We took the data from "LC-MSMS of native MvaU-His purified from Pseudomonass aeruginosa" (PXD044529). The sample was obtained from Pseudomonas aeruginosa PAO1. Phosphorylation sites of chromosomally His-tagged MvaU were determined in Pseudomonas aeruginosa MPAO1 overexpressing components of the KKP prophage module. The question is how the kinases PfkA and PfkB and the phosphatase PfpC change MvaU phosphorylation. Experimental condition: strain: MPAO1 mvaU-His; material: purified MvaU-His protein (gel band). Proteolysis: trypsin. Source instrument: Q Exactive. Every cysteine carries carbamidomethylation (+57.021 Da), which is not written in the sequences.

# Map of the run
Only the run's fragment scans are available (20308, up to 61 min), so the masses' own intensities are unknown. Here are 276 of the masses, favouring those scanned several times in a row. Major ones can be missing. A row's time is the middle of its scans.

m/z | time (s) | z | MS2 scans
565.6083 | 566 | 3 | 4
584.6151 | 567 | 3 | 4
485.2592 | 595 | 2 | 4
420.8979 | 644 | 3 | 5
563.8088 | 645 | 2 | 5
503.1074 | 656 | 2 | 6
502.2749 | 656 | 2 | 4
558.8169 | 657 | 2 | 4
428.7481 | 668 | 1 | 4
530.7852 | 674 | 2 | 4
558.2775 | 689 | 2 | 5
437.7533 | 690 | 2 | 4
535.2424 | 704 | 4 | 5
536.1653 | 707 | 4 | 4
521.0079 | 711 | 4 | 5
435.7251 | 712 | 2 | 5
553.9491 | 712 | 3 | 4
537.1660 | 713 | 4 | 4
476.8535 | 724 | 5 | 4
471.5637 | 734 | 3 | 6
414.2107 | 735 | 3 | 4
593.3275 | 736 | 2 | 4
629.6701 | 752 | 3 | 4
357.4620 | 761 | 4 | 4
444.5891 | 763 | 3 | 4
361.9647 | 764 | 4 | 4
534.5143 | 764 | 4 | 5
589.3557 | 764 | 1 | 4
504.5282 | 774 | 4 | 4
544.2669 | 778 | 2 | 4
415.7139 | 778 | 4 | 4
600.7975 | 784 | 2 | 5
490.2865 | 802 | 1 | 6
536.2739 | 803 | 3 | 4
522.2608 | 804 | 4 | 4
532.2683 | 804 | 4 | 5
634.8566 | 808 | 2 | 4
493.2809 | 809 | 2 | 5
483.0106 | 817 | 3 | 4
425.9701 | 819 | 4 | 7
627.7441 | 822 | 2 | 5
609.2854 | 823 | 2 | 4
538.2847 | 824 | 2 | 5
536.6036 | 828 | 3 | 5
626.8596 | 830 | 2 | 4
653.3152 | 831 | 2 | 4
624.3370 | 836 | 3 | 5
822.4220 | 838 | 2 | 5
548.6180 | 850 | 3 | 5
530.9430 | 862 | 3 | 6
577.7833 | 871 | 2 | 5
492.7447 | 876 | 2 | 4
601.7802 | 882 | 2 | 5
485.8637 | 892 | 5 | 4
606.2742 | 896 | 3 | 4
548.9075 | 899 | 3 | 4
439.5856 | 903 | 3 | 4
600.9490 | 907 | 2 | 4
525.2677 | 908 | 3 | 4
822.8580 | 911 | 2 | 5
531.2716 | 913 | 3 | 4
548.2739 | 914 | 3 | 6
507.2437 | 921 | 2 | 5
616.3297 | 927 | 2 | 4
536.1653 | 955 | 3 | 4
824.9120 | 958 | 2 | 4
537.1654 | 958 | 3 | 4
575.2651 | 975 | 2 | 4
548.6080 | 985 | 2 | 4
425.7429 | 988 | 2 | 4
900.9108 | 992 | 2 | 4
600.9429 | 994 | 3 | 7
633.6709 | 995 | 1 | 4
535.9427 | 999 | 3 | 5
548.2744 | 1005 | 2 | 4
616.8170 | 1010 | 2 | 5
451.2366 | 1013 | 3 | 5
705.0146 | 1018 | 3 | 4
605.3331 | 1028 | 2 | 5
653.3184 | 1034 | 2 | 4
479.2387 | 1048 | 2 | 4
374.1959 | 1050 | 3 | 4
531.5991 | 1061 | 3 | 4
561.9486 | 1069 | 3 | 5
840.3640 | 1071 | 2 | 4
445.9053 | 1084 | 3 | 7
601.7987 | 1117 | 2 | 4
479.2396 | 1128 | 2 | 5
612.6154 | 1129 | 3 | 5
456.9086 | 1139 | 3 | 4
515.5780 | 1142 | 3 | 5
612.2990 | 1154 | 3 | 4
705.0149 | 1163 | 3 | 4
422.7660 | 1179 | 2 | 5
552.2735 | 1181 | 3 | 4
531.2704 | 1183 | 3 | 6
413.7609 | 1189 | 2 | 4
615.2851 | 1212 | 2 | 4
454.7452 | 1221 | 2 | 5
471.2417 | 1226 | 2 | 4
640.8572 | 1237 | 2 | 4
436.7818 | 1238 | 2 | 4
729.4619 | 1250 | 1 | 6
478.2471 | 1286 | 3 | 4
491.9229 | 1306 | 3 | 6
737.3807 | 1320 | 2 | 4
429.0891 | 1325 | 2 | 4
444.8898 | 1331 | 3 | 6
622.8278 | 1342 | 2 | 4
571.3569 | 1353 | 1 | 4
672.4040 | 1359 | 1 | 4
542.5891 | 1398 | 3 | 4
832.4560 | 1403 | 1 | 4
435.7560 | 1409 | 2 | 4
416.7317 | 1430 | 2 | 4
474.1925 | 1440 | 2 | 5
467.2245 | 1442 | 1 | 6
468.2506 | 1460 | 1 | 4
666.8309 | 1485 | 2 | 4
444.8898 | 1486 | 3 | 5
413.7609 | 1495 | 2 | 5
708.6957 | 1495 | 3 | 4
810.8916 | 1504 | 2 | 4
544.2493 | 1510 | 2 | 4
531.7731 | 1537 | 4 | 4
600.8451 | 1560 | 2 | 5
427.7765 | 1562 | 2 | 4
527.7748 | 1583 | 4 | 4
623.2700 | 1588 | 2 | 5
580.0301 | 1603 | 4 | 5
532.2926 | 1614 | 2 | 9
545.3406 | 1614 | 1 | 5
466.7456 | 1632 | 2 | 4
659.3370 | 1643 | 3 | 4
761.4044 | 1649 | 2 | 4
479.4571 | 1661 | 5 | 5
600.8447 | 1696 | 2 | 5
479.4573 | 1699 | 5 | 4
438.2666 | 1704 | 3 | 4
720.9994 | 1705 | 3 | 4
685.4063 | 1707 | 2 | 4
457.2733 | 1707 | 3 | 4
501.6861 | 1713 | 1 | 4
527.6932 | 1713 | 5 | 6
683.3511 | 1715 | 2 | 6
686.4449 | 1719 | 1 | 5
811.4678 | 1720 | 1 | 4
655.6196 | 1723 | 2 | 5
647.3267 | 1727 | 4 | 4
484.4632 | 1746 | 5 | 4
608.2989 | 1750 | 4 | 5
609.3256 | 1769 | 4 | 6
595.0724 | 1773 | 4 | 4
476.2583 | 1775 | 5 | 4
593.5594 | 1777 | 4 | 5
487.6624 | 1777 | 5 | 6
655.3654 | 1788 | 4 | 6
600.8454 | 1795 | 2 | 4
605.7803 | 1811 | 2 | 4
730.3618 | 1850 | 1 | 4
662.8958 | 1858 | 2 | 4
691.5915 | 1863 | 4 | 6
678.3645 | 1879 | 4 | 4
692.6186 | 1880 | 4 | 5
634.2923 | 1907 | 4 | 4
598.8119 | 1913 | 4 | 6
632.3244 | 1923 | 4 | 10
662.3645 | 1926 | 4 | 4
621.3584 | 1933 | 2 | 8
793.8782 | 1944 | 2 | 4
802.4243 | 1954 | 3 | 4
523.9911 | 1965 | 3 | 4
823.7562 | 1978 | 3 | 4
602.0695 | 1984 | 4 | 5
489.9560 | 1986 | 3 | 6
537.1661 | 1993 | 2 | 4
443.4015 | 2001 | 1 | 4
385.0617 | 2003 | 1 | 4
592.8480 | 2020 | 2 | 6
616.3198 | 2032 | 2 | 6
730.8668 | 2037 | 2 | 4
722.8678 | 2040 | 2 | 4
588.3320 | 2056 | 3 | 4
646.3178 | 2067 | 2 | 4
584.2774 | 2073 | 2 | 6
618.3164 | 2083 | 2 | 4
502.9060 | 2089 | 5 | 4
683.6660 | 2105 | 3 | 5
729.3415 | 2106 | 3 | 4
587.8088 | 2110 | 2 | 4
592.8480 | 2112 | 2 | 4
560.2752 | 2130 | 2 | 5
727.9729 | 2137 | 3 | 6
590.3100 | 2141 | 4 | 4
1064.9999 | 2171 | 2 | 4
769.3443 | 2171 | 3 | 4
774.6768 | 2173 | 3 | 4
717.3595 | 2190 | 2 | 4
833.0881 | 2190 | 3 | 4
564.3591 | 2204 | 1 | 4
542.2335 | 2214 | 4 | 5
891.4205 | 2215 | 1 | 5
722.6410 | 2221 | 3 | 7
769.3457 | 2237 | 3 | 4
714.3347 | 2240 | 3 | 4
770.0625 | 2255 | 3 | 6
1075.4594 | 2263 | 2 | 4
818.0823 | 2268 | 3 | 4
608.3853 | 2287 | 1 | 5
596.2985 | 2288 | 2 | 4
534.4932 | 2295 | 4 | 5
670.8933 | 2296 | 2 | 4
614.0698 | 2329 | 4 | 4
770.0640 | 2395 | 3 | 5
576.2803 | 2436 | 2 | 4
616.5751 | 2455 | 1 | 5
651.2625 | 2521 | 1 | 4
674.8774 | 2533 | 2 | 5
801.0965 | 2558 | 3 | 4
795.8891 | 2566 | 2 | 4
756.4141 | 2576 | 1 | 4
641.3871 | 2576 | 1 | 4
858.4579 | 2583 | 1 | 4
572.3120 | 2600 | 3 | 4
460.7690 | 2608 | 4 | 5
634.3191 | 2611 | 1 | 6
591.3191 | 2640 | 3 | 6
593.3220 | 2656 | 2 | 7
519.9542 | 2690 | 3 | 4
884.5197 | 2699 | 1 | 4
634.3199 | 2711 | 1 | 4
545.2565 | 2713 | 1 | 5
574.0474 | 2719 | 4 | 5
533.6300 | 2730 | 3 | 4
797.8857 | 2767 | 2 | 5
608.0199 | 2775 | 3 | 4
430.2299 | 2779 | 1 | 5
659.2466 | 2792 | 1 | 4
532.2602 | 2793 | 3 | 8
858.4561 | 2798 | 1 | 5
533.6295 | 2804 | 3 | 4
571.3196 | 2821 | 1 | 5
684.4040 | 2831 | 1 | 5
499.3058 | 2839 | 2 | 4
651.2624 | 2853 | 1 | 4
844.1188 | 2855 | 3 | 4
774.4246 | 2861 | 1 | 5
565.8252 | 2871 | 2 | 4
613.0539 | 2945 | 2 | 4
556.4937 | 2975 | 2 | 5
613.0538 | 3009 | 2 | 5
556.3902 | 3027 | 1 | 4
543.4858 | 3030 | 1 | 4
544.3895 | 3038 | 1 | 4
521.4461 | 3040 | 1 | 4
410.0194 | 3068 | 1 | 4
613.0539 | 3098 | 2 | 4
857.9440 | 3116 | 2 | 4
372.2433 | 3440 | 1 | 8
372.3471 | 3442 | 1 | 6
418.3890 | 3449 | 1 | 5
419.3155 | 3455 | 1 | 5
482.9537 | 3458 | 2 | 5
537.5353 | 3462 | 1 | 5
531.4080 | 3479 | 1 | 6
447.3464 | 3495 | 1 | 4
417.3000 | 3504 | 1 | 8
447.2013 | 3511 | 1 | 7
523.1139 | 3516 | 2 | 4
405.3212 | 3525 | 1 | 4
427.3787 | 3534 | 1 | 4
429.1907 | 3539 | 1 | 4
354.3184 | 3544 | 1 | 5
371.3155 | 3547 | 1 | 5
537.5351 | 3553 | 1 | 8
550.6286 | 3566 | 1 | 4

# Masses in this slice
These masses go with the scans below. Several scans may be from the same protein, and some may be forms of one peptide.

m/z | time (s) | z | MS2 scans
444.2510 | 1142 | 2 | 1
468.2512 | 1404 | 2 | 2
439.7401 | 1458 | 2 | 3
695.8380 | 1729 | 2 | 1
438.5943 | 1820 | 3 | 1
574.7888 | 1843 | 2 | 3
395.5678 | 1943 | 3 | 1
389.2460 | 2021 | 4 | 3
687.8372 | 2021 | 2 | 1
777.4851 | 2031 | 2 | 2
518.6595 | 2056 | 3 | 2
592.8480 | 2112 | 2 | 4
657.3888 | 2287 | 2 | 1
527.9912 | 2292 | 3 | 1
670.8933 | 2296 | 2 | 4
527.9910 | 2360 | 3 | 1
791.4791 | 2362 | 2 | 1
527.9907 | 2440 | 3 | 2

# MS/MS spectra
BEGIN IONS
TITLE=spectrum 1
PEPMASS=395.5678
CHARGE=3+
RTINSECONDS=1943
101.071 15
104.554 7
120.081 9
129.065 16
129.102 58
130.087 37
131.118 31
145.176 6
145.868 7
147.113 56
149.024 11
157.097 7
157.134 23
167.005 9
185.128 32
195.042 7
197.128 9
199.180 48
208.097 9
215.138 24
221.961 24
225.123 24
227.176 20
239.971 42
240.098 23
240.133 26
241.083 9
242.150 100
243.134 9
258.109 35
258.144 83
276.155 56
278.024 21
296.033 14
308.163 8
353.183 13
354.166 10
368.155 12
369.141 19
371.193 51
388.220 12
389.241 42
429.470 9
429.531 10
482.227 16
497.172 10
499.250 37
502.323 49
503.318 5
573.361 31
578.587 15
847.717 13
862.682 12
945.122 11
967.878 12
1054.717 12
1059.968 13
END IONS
Best candidate: LQEQLALLEK (prob. 0.99)
Source protein: MvaT DNA-binding domain-containing protein (PA2667, Q9I0H1)
Peak identities: y1 (147.113) | y2 (276.155) | y3 (389.241) | y4 (502.323) | y5 (573.361) | b2 (242.150) | b3 (371.193) | b4 (499.250) | y1-H2O (129.102) | y1-NH3 (130.087) | y2-H2O (258.144) | b2-NH3 (225.123) | b3-H2O (353.183) | b3-NH3 (354.166) | b4-NH3 (482.227) | LA-CO internal (157.134) | LA internal (185.128) | LL-CO internal (199.180) | LE-CO internal (215.138) | LL internal (227.176) | QE-H2O internal (240.098) | LE internal (243.134) | QE internal (258.109) | Q immonium (101.071)

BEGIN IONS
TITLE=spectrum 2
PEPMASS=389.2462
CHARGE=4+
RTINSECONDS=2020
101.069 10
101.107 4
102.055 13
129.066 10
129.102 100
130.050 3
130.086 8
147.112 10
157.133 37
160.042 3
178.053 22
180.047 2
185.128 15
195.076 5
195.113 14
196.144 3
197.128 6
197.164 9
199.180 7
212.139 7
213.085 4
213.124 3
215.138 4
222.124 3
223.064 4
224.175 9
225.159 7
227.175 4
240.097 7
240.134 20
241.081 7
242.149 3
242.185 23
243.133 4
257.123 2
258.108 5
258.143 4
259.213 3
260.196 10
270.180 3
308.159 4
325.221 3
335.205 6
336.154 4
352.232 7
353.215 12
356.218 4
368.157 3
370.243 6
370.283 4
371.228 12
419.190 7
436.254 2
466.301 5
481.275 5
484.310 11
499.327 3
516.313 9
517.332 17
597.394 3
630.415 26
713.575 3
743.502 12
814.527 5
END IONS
Best candidate: KLQEQLALLEKLK (prob. 0.99)
Source protein: MvaT DNA-binding domain-containing protein (PA2667, Q9I0H1)
Peak identities: y1 (147.112) | y2 (260.196) | y4 (517.332) | y5 (630.415) | y6 (743.502) | b2 (242.185) | b3 (370.243) | y1-H2O (129.102) | y1-NH3 (130.086) | y4-H2O (499.327) | b2-H2O (224.175) | b2-NH3 (225.159) | b3-H2O (352.232) | b3-NH3 (353.215) | b4-H2O (481.275) | a1 (101.107) | LLE internal (356.218) | LEK internal (371.228) | LLEK internal (484.310) | Q immonium (101.069) | E immonium (102.055)

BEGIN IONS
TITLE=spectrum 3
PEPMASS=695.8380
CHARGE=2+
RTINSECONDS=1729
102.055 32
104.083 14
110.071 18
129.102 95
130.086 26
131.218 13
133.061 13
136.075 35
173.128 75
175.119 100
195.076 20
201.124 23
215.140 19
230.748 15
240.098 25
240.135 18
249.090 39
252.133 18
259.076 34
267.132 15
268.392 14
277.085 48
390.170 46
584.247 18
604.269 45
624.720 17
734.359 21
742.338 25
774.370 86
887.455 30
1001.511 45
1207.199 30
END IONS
Best candidate: M[Oxidation]EINIGIGEQDR (prob. 0.99)
Source protein: Probable dna-binding stress protein (PA0962, Q9I4Z7)
Peak identities: y1 (175.119) | y5 (604.269) | y7 (774.370) | y8 (887.455) | b2 (277.085) | b3 (390.170) | b2-H2O (259.076) | a2 (249.090) | E immonium (102.055)

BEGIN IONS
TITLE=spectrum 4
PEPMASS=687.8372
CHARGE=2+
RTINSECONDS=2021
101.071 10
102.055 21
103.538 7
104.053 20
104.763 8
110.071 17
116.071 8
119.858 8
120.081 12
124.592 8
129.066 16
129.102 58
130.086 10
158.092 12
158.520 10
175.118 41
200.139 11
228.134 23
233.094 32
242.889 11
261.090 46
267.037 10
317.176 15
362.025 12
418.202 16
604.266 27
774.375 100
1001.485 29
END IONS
Against scan 3, the neutral mass is about 16.00 Da lighter. The peaks in common include that scan's y1, y5 and y7. Moved by the same mass: scan 3's b2 to 261.090.
Best candidate: MEINIGIGEQDR (prob. 0.99)
Source protein: Probable dna-binding stress protein (PA0962, Q9I4Z7)
Peak identities: y1 (175.118) | y3 (418.202) | y5 (604.266) | y7 (774.375) | b2 (261.090) | y1-NH3 (158.092) | a2 (233.094) | IN-CO internal (200.139) | IN internal (228.134) | Q immonium (101.071) | E immonium (102.055) | M immonium (104.053)

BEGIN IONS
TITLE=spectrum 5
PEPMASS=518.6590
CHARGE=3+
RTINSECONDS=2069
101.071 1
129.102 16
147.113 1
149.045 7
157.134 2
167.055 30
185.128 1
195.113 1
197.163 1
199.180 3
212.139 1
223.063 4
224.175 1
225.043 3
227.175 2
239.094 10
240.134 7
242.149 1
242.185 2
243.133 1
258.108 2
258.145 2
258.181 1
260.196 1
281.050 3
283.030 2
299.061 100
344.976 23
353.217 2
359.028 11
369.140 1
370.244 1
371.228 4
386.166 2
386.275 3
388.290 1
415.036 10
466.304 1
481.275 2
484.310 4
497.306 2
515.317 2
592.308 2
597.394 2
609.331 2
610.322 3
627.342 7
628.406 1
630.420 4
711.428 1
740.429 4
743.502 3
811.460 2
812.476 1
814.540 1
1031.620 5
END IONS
Same neutral mass as scan 2, at another charge. Shared peaks include that scan's b2, b3, y1, y2, y5 and y6.
Best candidate: KLQEQLALLEKLK (prob. 0.90)
Source protein: MvaT DNA-binding domain-containing protein (PA2667, Q9I0H1)
Peak identities: y1 (147.113) | y2 (260.196) | y3 (388.290) | y5 (630.420) | y6 (743.502) | y7 (814.540) | b2 (242.185) | b3 (370.244) | b5 (627.342) | b6 (740.429) | b7 (811.460) | y1-H2O (129.102) | b2-H2O (224.175) | b3-NH3 (353.217) | b4-H2O (481.275) | b5-H2O (609.331) | b5-NH3 (610.322) | Q immonium (101.071)

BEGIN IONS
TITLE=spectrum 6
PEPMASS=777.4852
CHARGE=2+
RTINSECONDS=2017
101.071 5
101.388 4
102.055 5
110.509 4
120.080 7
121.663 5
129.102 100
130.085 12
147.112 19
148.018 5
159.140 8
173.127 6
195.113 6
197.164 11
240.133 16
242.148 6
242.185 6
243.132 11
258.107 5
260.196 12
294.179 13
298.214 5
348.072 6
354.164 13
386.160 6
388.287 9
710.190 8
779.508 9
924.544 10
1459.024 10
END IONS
Same neutral mass as scan 2, at another charge and at about the same time. The peaks in common include scan 2's b2, y1 and y2.
Best candidate: KLQEQLALLEKLK (prob. 0.90)
Source protein: MvaT DNA-binding domain-containing protein (PA2667, Q9I0H1)
Peak identities: y1 (147.112) | y2 (260.196) | y3 (388.287) | b2 (242.185) | b8 (924.544) | y1-H2O (129.102) | y1-NH3 (130.085) | Q immonium (101.071) | E immonium (102.055)

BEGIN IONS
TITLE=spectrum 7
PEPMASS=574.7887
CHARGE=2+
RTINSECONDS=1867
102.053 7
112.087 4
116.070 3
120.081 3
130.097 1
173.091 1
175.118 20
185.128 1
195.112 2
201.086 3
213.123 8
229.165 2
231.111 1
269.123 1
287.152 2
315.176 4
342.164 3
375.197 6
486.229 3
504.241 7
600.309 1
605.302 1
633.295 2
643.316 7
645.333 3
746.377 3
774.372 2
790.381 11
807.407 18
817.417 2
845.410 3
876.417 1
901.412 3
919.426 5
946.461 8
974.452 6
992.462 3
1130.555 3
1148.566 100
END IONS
Best candidate: [Formyl]-LAEFREAER (prob. 0.90)
Source protein: MvaT DNA-binding domain-containing protein (PA2667, Q9I0H1)
Peak identities: y1 (175.118) | y3 (375.197) | y4 (504.241) | y6 (807.407) | b2 (213.123) | b3 (342.164) | b5 (645.333) | b6 (774.372) | b7 (845.410) | b8 (974.452) | y4-H2O (486.229) | y5-NH3 (643.316) | y6-NH3 (790.381) | y7-NH3 (919.426) | b2-H2O (195.112) | a2 (185.128) | a6 (746.377) | a7 (817.417) | a8 (946.461) | prec (1148.566) | AE-CO internal (173.091) | AE internal (201.086) | R-NH3 immonium (112.087) | F immonium (120.081)

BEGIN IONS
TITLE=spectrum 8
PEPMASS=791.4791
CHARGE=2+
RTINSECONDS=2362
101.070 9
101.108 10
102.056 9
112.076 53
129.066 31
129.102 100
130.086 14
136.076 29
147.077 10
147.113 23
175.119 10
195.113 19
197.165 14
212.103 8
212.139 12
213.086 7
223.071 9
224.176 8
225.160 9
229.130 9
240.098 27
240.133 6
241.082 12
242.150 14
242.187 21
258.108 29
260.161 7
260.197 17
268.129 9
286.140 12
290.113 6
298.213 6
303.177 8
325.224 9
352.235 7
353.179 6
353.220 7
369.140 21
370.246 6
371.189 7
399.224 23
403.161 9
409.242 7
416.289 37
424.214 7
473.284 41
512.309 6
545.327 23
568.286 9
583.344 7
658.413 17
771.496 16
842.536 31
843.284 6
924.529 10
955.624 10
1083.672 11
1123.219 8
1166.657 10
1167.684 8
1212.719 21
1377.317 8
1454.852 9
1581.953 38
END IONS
Against scan 6, this peptide measures about 27.99 Da heavier. The peaks in common include that scan's b2, y1 and y2.
Best candidate: KLQEQLALLEK[Formyl]LK (prob. 0.90)
Source protein: MvaT DNA-binding domain-containing protein (PA2667, Q9I0H1)
Peak identities: y1 (147.113) | y2 (260.197) | y3 (416.289) | y4 (545.327) | y5 (658.413) | y6 (771.496) | y7 (842.536) | y8 (955.624) | y9 (1083.672) | y10 (1212.719) | b2 (242.187) | b3 (370.246) | y1-H2O (129.102) | y1-NH3 (130.086) | b2-H2O (224.176) | b2-NH3 (225.160) | b3-H2O (352.235) | b3-NH3 (353.220) | a1 (101.108) | prec (1581.953) | LAL internal (298.213) | LEK[Formyl] internal (399.224) | LLEK[Formyl] internal (512.309) | Q immonium (101.070) | E immonium (102.056)

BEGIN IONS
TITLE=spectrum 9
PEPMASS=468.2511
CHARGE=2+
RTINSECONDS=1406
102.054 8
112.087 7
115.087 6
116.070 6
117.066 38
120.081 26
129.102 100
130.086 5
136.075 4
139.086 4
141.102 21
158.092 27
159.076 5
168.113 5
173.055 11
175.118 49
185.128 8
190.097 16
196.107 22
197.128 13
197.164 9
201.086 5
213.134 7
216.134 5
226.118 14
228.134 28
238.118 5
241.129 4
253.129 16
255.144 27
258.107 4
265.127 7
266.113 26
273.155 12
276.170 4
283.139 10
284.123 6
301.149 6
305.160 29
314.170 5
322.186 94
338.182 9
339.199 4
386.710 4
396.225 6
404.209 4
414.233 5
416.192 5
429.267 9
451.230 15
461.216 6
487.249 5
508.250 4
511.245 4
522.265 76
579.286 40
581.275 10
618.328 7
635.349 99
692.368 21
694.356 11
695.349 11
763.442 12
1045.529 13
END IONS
Best candidate: KLS[Formyl]GYPSR (prob. 0.35); alternatively KS[Formyl]LGYPSR (prob. 0.25); alternatively K[Formyl]LSGYPSR (prob. 0.10); alternatively [Formyl]-KLSGYPSR (prob. 0.10)
Source protein: ISKox2 transposase (tnpA, A0A7S6G6L5), if the peptide is right
Peak identities (best match): y1 (175.118) | y4 (522.265) | y5 (579.286) | b4 (414.233) | y1-NH3 (158.092) | b3-H2O (339.199) | b4-H2O (396.225) | R-NH3 immonium (112.087) | Y immonium (136.075)

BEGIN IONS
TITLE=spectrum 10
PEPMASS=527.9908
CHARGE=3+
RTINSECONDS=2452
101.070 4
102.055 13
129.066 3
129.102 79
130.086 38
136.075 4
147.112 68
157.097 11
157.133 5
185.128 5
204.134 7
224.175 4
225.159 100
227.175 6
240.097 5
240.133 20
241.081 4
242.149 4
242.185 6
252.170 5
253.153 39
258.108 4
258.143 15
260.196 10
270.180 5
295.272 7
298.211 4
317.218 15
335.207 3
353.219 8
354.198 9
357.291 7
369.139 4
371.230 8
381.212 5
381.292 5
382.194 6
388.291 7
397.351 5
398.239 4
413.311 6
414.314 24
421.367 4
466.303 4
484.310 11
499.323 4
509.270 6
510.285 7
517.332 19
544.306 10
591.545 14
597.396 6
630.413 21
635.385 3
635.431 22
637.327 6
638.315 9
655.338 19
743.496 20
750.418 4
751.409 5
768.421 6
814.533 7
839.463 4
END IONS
Compared with scan 6, the neutral mass is about 27.99 Da heavier. Recurring here: that scan's y1, y2 and y3. Moved by the same mass: that scan's b2 to 270.180.
Best candidate: [Formyl]-KLQEQLALLEKLK (prob. 0.90)
Source protein: MvaT DNA-binding domain-containing protein (PA2667, Q9I0H1)
Peak identities: y1 (147.112) | y2 (260.196) | y3 (388.291) | y4 (517.332) | y5 (630.413) | y6 (743.496) | y7 (814.533) | b1 (157.097) | b2 (270.180) | b3 (398.239) | b5 (655.338) | b6 (768.421) | b7 (839.463) | y1-NH3 (130.086) | y4-H2O (499.323) | b2-H2O (252.170) | b2-NH3 (253.153) | b3-NH3 (381.212) | b4-H2O (509.270) | b5-H2O (637.327) | b5-NH3 (638.315) | b6-H2O (750.418) | a1 (129.102) | a2 (242.185) | LA-CO internal (157.133) | LA internal (185.128) | LL internal (227.175) | QE-H2O internal (240.097) | EK-H2O internal (240.133) | LQ internal (242.149) | QE internal (258.108) | EK internal (258.143) | LAL internal (298.211) | LEK-H2O internal (353.219) | LEK internal (371.230) | LLEK internal (484.310) | Q immonium (101.070) | E immonium (102.055)

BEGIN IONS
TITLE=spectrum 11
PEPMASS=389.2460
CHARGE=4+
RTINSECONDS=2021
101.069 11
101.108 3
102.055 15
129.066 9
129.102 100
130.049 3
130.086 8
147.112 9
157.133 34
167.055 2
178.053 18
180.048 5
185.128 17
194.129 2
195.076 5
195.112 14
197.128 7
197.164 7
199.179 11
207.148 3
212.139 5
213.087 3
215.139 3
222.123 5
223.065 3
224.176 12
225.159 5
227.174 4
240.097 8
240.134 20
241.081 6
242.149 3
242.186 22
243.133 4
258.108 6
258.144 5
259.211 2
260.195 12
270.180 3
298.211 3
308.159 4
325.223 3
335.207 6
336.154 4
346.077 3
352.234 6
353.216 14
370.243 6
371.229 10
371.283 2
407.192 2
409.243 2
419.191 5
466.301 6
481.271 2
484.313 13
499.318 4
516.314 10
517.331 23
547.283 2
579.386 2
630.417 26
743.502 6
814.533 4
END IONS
The same neutral mass as scan 5, in a different charge state. The peaks in common include that scan's b2, b3, y1, y2, y5, y6 and y7.
Best candidate: KLQEQLALLEKLK (prob. 0.99)
Source protein: MvaT DNA-binding domain-containing protein (PA2667, Q9I0H1)
Peak identities: y1 (147.112) | y2 (260.195) | y4 (517.331) | y5 (630.417) | y6 (743.502) | y7 (814.533) | b2 (242.186) | b3 (370.243) | y1-H2O (129.102) | y1-NH3 (130.086) | y4-H2O (499.318) | b2-H2O (224.176) | b2-NH3 (225.159) | b3-H2O (352.234) | b3-NH3 (353.216) | b4-H2O (481.271) | a1 (101.108) | LAL internal (298.211) | LEK internal (371.229) | LLEK internal (484.313) | Q immonium (101.069) | E immonium (102.055)

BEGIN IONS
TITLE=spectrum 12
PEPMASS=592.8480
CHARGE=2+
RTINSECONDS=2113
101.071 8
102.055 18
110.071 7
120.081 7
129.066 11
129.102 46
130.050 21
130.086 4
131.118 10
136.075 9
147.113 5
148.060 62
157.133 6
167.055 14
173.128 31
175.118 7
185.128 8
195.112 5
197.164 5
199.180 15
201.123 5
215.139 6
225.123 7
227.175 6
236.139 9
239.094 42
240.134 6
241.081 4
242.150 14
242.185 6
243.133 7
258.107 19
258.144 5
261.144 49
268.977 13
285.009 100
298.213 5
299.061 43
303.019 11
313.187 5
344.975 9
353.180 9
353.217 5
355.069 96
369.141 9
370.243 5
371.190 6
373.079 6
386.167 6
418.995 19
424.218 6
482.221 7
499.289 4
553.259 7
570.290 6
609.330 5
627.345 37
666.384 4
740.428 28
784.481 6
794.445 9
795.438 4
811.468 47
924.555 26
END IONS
Relative to scan 11, the neutral mass is about 369.27 Da lighter. Shared peaks include that scan's b2 and b3. Shifted by that mass: scan 11's y4 to 148.060 (y1 here), y5 to 261.144 (y2 here).
Best candidate: KLQEQLALLE (prob. 0.99)
Source protein: MvaT DNA-binding domain-containing protein (PA2667, Q9I0H1)
Peak identities: y1 (148.060) | y2 (261.144) | b2 (242.185) | b3 (370.243) | b4 (499.289) | b5 (627.345) | b6 (740.428) | b7 (811.468) | b8 (924.555) | y1-H2O (130.050) | y2-H2O (243.133) | b3-NH3 (353.217) | b5-H2O (609.330) | b7-NH3 (794.445) | LAL internal (298.213) | QLA internal (313.187) | LQE-H2O internal (353.180) | LQE internal (371.190) | QEQ internal (386.167) | Q immonium (101.071) | E immonium (102.055)

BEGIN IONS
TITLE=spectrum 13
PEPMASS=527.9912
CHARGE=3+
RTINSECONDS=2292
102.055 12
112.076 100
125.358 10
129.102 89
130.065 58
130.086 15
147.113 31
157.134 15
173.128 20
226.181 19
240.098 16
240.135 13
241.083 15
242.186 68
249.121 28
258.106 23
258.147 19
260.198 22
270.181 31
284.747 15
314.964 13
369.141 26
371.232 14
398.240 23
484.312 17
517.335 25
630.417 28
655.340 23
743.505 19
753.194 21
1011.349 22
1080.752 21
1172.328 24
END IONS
Same precursor as scan 10, but 3 min earlier. A modification may sit on another residue here, which would move the fragments between the two sites. The peaks in common include scan 10's b2, b3, b5, y1, y2, y4, y5 and y6.
Best candidate: K[Formyl]LQEQLALLEKLK (prob. 0.60); alternatively [Formyl]-KLQEQLALLEKLK (prob. 0.20)
Source protein: MvaT DNA-binding domain-containing protein (PA2667, Q9I0H1)
Peak identities (best match): y1 (147.113) | y2 (260.198) | y4 (517.335) | y5 (630.417) | y6 (743.505) | b2 (270.181) | b3 (398.240) | b5 (655.340) | y1-NH3 (130.086) | a1 (129.102) | a2 (242.186) | QE-H2O internal (240.098) | EK-H2O internal (240.135) | QE internal (258.106) | EK internal (258.147) | LEK internal (371.232) | LLEK internal (484.312) | E immonium (102.055)

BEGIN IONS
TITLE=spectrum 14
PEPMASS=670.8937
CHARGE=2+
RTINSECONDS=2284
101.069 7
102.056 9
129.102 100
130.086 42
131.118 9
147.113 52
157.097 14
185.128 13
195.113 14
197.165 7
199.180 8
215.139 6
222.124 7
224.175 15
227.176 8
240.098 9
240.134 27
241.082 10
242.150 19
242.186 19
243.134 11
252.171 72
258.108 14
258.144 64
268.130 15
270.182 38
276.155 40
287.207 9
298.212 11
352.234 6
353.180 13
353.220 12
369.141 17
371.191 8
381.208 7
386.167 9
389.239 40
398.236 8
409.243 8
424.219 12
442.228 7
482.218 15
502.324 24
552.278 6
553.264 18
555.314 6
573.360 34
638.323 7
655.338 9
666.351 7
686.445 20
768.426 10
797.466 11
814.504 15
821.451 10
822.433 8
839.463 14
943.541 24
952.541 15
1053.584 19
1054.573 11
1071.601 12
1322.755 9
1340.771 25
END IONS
Against scan 10, the neutral mass is about 241.18 Da lighter. The peaks in common include that scan's b1, b2, b3, b5, b6, b7 and y1. Moved by the same mass: scan 10's y4 to 276.155 (y2 here), y5 to 389.239 (y3 here), y6 to 502.324 (y4 here), y7 to 573.360 (y5 here).
Best candidate: [Formyl]-KLQEQLALLEK (prob. 0.90)
Source protein: MvaT DNA-binding domain-containing protein (PA2667, Q9I0H1)
Peak identities: y1 (147.113) | y2 (276.155) | y3 (389.239) | y4 (502.324) | y5 (573.360) | y6 (686.445) | y7 (814.504) | y8 (943.541) | y9 (1071.601) | b1 (157.097) | b2 (270.182) | b3 (398.236) | b5 (655.338) | b6 (768.426) | b7 (839.463) | b8 (952.541) | y1-NH3 (130.086) | y2-H2O (258.144) | y9-H2O (1053.584) | y9-NH3 (1054.573) | b2-H2O (252.171) | b7-H2O (821.451) | b7-NH3 (822.433) | a1 (129.102) | a2 (242.186) | prec (1340.771) | LA internal (185.128) | LL-CO internal (199.180) | LE-CO internal (215.139) | LL internal (227.176) | QE-H2O internal (240.098) | LQ internal (242.150) | LE internal (243.134) | QE internal (258.108) | LAL internal (298.212) | LQE-H2O internal (353.180) | LQE internal (371.191) | QEQ internal (386.167) | EQLA internal (442.228) | E immonium (102.056)

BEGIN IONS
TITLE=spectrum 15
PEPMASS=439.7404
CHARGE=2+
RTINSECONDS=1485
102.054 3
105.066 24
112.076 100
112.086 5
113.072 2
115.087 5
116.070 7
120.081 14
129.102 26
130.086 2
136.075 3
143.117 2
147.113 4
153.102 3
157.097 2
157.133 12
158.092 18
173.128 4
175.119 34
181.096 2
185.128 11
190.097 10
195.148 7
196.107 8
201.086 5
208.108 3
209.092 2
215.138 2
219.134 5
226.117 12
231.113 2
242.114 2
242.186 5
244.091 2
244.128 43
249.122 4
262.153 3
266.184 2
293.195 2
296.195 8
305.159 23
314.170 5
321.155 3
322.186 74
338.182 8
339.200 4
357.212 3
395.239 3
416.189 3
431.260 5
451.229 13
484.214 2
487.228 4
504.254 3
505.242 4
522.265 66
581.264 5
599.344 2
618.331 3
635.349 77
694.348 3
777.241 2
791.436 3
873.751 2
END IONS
Best candidate: SK[Formyl]LAEFR (prob. 0.75); alternatively [Formyl]-SKLAEFR (prob. 0.10)
Source protein: MvaT DNA-binding domain-containing protein (PA2667, Q9I0H1)
Peak identities (best match): y1 (175.119) | y2 (322.186) | y3 (451.229) | y4 (522.265) | y5 (635.349) | y6 (791.436) | b2 (244.128) | b3 (357.212) | y1-NH3 (158.092) | y2-NH3 (305.159) | y4-H2O (504.254) | y4-NH3 (505.242) | b2-H2O (226.117) | b3-H2O (339.200) | LA-CO internal (157.133) | LA internal (185.128) | AE internal (201.086) | LAE internal (314.170) | E immonium (102.054) | R-NH3 immonium (112.086) | F immonium (120.081)

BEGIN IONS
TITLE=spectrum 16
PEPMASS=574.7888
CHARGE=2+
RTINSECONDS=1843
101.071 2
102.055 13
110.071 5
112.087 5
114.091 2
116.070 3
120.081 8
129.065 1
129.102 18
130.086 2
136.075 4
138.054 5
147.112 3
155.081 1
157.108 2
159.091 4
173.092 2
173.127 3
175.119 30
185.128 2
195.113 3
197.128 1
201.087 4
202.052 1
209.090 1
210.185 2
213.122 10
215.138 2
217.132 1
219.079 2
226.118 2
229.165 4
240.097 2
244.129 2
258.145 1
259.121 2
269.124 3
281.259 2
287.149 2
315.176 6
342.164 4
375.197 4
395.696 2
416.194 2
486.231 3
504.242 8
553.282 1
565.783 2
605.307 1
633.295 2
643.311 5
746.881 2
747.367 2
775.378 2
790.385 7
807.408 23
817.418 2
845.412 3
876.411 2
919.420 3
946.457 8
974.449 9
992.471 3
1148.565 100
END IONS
The same precursor as scan 7 and at about the same time. Shared peaks include scan 7's b2, b3, b7, b8, y1, y3, y4 and y6.
Best candidate: [Formyl]-LAEFREAER (prob. 0.85)
Source protein: MvaT DNA-binding domain-containing protein (PA2667, Q9I0H1)
Peak identities: y1 (175.119) | y3 (375.197) | y4 (504.242) | y6 (807.408) | b2 (213.122) | b3 (342.164) | b7 (845.412) | b8 (974.449) | y1-H2O (157.108) | y4-H2O (486.231) | y5-NH3 (643.311) | y6-NH3 (790.385) | y6-NH3^2+ (395.696) | y7-NH3 (919.420) | b2-H2O (195.113) | a1 (114.091) | a2 (185.128) | a7 (817.418) | a8 (946.457) | prec-H2O^2+ (565.783) | prec (1148.565) | E immonium (102.055) | R-NH3 immonium (112.087) | F immonium (120.081)

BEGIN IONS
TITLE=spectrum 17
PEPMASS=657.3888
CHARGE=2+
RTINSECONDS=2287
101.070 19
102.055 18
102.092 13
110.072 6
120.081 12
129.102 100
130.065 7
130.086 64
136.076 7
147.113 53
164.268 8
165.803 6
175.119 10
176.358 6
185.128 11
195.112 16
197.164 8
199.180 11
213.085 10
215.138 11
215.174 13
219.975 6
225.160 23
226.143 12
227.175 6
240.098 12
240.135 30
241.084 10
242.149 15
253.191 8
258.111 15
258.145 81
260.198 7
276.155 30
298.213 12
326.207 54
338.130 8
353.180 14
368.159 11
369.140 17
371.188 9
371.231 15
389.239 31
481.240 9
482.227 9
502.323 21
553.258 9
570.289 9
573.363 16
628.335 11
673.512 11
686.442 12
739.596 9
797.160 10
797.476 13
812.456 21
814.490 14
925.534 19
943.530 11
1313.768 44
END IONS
Relative to scan 14, this peptide measures about 27.01 Da lighter. Recurring here: scan 14's y1, y2, y3, y4, y5, y6, y7 and y8. Shifted by that mass: scan 14's b3 to 371.231, b5 to 628.335, b7 to 812.456, b8 to 925.534.
Best candidate: KLQ[Deamidated]EQLALLEK (prob. 0.90)
Source protein: MvaT DNA-binding domain-containing protein (PA2667, Q9I0H1)
Peak identities: y1 (147.113) | y2 (276.155) | y3 (389.239) | y4 (502.323) | y5 (573.363) | y6 (686.442) | y7 (814.490) | y8 (943.530) | b3 (371.231) | b5 (628.335) | b7 (812.456) | b8 (925.534) | y1-H2O (129.102) | y1-NH3 (130.086) | y2-H2O (258.145) | y7-NH3 (797.476) | b2-NH3 (225.160) | prec (1313.768) | LA internal (185.128) | LL-CO internal (199.180) | LL internal (227.175) | QL internal (242.149) | LAL internal (298.213) | Q immonium (101.070) | E immonium (102.055)

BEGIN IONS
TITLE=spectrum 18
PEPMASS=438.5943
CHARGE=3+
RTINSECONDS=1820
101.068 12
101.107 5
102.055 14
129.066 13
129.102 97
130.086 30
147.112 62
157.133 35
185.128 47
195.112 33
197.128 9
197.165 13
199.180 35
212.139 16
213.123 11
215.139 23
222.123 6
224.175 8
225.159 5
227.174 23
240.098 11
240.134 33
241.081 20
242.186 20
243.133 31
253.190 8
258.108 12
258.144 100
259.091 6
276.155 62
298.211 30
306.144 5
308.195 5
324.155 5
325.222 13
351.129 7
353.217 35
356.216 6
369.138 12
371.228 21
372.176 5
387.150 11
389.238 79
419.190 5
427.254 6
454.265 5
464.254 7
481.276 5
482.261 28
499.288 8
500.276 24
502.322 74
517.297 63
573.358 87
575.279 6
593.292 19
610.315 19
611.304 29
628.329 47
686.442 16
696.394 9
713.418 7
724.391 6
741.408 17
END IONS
Same neutral mass as scan 17, in a different charge state, but 8 min earlier. A modification may sit on another residue here, which would move the fragments between the two sites. Recurring here: that scan's b5, y1, y2, y3, y4, y5 and y6.
Best candidate: KLQEQ[Deamidated]LALLEK (prob. 0.55); alternatively KLQ[Deamidated]EQLALLEK (prob. 0.40)
Source protein: MvaT DNA-binding domain-containing protein (PA2667, Q9I0H1)
Peak identities (best match): y1 (147.112) | y2 (276.155) | y3 (389.238) | y4 (502.322) | y5 (573.358) | y6 (686.442) | b2 (242.186) | b4 (499.288) | b5 (628.329) | b6 (741.408) | y1-H2O (129.102) | y1-NH3 (130.086) | y2-H2O (258.144) | y3-H2O (371.228) | y8-NH3^2+ (464.254) | b2-H2O (224.175) | b2-NH3 (225.159) | b3-NH3 (353.217) | b4-H2O (481.276) | b4-NH3 (482.261) | b5-H2O (610.315) | b5-NH3 (611.304) | b6-NH3 (724.391) | b8-H2O^2+ (454.265) | a1 (101.107) | a6 (713.418) | LA-CO internal (157.133) | LA internal (185.128) | LL-CO internal (199.180) | Q[Deamidated]L-CO internal (215.139) | LL internal (227.174) | QE-H2O internal (240.098) | EQ[Deamidated]-H2O internal (241.081) | Q[Deamidated]L internal (243.133) | QE internal (258.108) | EQ[Deamidated] internal (259.091) | LAL internal (298.211) | LLE internal (356.216) | QEQ[Deamidated]-H2O internal (369.138) | EQ[Deamidated]L internal (372.176) | QEQ[Deamidated] internal (387.150) | Q[Deamidated]LAL internal (427.254) | E immonium (102.055)

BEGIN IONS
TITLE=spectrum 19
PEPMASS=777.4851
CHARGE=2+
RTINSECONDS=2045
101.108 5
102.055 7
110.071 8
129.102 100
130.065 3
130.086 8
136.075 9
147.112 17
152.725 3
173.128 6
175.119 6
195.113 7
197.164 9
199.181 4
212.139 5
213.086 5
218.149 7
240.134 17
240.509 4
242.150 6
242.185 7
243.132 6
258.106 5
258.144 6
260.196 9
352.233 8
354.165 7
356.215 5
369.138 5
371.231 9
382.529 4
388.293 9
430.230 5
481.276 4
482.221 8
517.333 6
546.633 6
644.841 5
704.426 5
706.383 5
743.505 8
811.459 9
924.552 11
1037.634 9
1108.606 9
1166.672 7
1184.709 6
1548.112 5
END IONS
Same neutral mass as scan 2, in a different charge state and at about the same time. Recurring here: scan 2's b2, y1, y2, y4 and y6.
Best candidate: KLQEQLALLEKLK (prob. 0.99)
Source protein: MvaT DNA-binding domain-containing protein (PA2667, Q9I0H1)
Peak identities: y1 (147.112) | y2 (260.196) | y3 (388.293) | y4 (517.333) | y6 (743.505) | y10 (1184.709) | b2 (242.185) | b7 (811.459) | b8 (924.552) | b9 (1037.634) | b10 (1166.672) | b12^2+ (704.426) | y1-H2O (129.102) | y1-NH3 (130.086) | b3-H2O (352.233) | b4-H2O (481.276) | a1 (101.108) | LLE internal (356.215) | E immonium (102.055)

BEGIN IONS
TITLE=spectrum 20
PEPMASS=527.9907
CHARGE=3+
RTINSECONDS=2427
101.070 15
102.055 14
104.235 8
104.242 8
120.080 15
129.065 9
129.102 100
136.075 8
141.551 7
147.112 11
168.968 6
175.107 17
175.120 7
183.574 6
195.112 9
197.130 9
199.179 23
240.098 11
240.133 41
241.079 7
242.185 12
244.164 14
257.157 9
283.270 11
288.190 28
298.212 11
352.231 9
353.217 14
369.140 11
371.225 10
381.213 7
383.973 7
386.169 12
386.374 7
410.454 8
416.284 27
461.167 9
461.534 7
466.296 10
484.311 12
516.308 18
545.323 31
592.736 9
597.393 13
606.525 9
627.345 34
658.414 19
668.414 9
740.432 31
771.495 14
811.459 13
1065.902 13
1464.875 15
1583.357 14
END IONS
Same neutral mass as scan 8, at another charge. Shared peaks include scan 8's b2, y1, y3, y4, y5 and y6.
Best candidate: KLQEQLALLEK[Formyl]LK (prob. 0.55); alternatively KLQEQLALLEKLK[Formyl] (prob. 0.25)
Source protein: MvaT DNA-binding domain-containing protein (PA2667, Q9I0H1), if the peptide is right
Peak identities (best match): y1 (147.112) | y3 (416.284) | y4 (545.323) | y5 (658.414) | y6 (771.495) | b2 (242.185) | b5 (627.345) | b6 (740.432) | b7 (811.459) | y1-H2O (129.102) | b3-H2O (352.231) | b3-NH3 (353.217) | LAL internal (298.212) | QEQ internal (386.169) | Q immonium (101.070) | E immonium (102.055)

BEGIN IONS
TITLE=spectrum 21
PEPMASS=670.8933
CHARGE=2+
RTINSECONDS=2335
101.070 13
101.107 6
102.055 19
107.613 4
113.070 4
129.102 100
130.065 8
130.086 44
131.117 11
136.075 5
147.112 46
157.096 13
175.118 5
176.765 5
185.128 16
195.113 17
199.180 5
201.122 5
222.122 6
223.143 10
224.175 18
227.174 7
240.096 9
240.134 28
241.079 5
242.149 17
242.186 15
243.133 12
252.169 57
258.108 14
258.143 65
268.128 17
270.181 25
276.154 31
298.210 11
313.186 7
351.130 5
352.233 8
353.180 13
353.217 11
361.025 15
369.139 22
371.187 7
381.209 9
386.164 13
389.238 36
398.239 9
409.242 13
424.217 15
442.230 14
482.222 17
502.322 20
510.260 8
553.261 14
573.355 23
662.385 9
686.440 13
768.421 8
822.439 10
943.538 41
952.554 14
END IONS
Same precursor as scan 14. The peaks in common include that scan's b8, y1, y2, y3, y4, y5, y6 and y8.
Best candidate: [Formyl]-KLQEQLALLEK (prob. 0.85)
Source protein: MvaT DNA-binding domain-containing protein (PA2667, Q9I0H1)
Peak identities: y1 (147.112) | y2 (276.154) | y3 (389.238) | y4 (502.322) | y5 (573.355) | y6 (686.440) | y8 (943.538) | b1 (157.096) | b2 (270.181) | b3 (398.239) | b6 (768.421) | b8 (952.554) | y1-NH3 (130.086) | y2-H2O (258.143) | b2-H2O (252.169) | b3-NH3 (381.209) | b4-NH3 (510.260) | b7-NH3 (822.439) | a1 (129.102) | a2 (242.186) | prec-NH3^2+ (662.385) | LA internal (185.128) | LL-CO internal (199.180) | LL internal (227.174) | QE-H2O internal (240.096) | LQ internal (242.149) | LE internal (243.133) | QE internal (258.108) | LAL internal (298.210) | QLA internal (313.186) | QEQ internal (386.164) | EQLA internal (442.230) | Q immonium (101.070) | K immonium (101.107) | E immonium (102.055)

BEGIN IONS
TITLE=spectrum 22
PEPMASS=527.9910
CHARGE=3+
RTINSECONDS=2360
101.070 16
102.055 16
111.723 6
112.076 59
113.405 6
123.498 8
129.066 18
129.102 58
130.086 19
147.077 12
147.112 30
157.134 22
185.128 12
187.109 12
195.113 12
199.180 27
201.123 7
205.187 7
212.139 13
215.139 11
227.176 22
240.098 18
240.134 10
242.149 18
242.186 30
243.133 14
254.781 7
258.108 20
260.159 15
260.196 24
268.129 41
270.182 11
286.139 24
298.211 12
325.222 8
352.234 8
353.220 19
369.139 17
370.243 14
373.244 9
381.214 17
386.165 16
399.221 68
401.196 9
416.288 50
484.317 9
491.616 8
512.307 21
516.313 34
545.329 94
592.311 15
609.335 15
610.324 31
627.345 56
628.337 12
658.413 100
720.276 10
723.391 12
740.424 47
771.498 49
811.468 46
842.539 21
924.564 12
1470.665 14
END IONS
Same neutral mass as scan 8, in a different charge state and at about the same time. Shared peaks include scan 8's b3, y1, y2, y3, y4, y5, y6 and y7.
Best candidate: KLQEQLALLEK[Formyl]LK (prob. 0.90)
Source protein: MvaT DNA-binding domain-containing protein (PA2667, Q9I0H1)
Peak identities: y1 (147.112) | y2 (260.196) | y3 (416.288) | y4 (545.329) | y5 (658.413) | y6 (771.498) | y7 (842.539) | b2 (242.186) | b3 (370.243) | b5 (627.345) | b6 (740.424) | b7 (811.468) | b8 (924.564) | y1-H2O (129.102) | y1-NH3 (130.086) | b3-H2O (352.234) | b3-NH3 (353.220) | b5-H2O (609.335) | b5-NH3 (610.324) | LA-CO internal (157.134) | LA internal (185.128) | LL-CO internal (199.180) | LE-CO internal (215.139) | LL internal (227.176) | QE-H2O internal (240.098) | LQ internal (242.149) | LE internal (243.133) | QE internal (258.108) | EK[Formyl]-H2O internal (268.129) | K[Formyl]L internal (270.182) | EK[Formyl] internal (286.139) | LAL internal (298.211) | LEK[Formyl]-H2O internal (381.214) | QEQ internal (386.165) | LEK[Formyl] internal (399.221) | LLEK[Formyl] internal (512.307) | Q immonium (101.070) | E immonium (102.055)

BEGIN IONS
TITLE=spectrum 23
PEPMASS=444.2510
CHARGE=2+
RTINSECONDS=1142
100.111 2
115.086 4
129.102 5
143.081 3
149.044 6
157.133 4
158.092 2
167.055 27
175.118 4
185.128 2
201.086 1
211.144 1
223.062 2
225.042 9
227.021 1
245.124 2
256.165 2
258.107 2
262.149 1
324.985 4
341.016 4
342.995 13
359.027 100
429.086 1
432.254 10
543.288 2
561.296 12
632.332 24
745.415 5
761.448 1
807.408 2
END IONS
Best candidate: AAIAEGLSR (prob. 0.99)
Source protein: Probable dna-binding stress protein (PA0962, Q9I4Z7)
Peak identities: y1 (175.118) | y2 (262.149) | y4 (432.254) | y5 (561.296) | y6 (632.332) | y7 (745.415) | b2 (143.081) | b3 (256.165) | y1-NH3 (158.092) | y2-NH3 (245.124) | y5-H2O (543.288) | a2 (115.086) | AEG internal (258.107)

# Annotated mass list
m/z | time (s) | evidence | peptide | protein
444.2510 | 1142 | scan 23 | AAIAEGLSR | Probable dna-binding stress protein (Q9I4Z7)
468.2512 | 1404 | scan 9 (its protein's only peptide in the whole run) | KLS[Formyl]GYPSR (only a guess) | tnpA, if the peptide is right (rests on one peptide)
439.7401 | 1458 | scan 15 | SK[Formyl]LAEFR (site uncertain) | MvaT DNA-binding domain-containing protein (Q9I0H1)
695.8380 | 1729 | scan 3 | M[Oxidation]EINIGIGEQDR | Probable dna-binding stress protein (Q9I4Z7)
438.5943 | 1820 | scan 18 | KLQEQ[Deamidated]LALLEK (site uncertain) | MvaT DNA-binding domain-containing protein (Q9I0H1)
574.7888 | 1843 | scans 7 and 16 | [Formyl]-LAEFREAER | MvaT DNA-binding domain-containing protein (Q9I0H1)
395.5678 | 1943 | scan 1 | LQEQLALLEK | MvaT DNA-binding domain-containing protein (Q9I0H1)
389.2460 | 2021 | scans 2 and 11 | KLQEQLALLEKLK | MvaT DNA-binding domain-containing protein (Q9I0H1)
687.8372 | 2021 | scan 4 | MEINIGIGEQDR | Probable dna-binding stress protein (Q9I4Z7)
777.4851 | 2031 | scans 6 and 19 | KLQEQLALLEKLK | MvaT DNA-binding domain-containing protein (Q9I0H1)
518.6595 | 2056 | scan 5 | KLQEQLALLEKLK | MvaT DNA-binding domain-containing protein (Q9I0H1)
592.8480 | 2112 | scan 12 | KLQEQLALLE | MvaT DNA-binding domain-containing protein (Q9I0H1)
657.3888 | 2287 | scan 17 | KLQ[Deamidated]EQLALLEK | MvaT DNA-binding domain-containing protein (Q9I0H1)
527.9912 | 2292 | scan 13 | K[Formyl]LQEQLALLEKLK (site uncertain) | MvaT DNA-binding domain-containing protein (Q9I0H1)
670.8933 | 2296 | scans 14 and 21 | [Formyl]-KLQEQLALLEK | MvaT DNA-binding domain-containing protein (Q9I0H1)
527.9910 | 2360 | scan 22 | KLQEQLALLEK[Formyl]LK | MvaT DNA-binding domain-containing protein (Q9I0H1)
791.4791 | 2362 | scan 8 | KLQEQLALLEK[Formyl]LK | MvaT DNA-binding domain-containing protein (Q9I0H1)
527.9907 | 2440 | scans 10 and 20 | [Formyl]-KLQEQLALLEKLK | MvaT DNA-binding domain-containing protein (Q9I0H1)

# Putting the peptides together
- Scans 1, 2, 5, 6, 7, 8, 10, 11, 12, 13, 14, 15, 16, 17, 18, 19, 21 and 22: 6 peptides of MvaT DNA-binding domain-containing protein (PA2667, Q9I0H1). These scans cover residues 2-25 of its 117 residues. Scan 20 may belong here too.
- Scans 3, 4 and 23: 2 peptides of Probable dna-binding stress protein (PA0962, Q9I4Z7). These scans cover residues 1-21 of its 156 residues.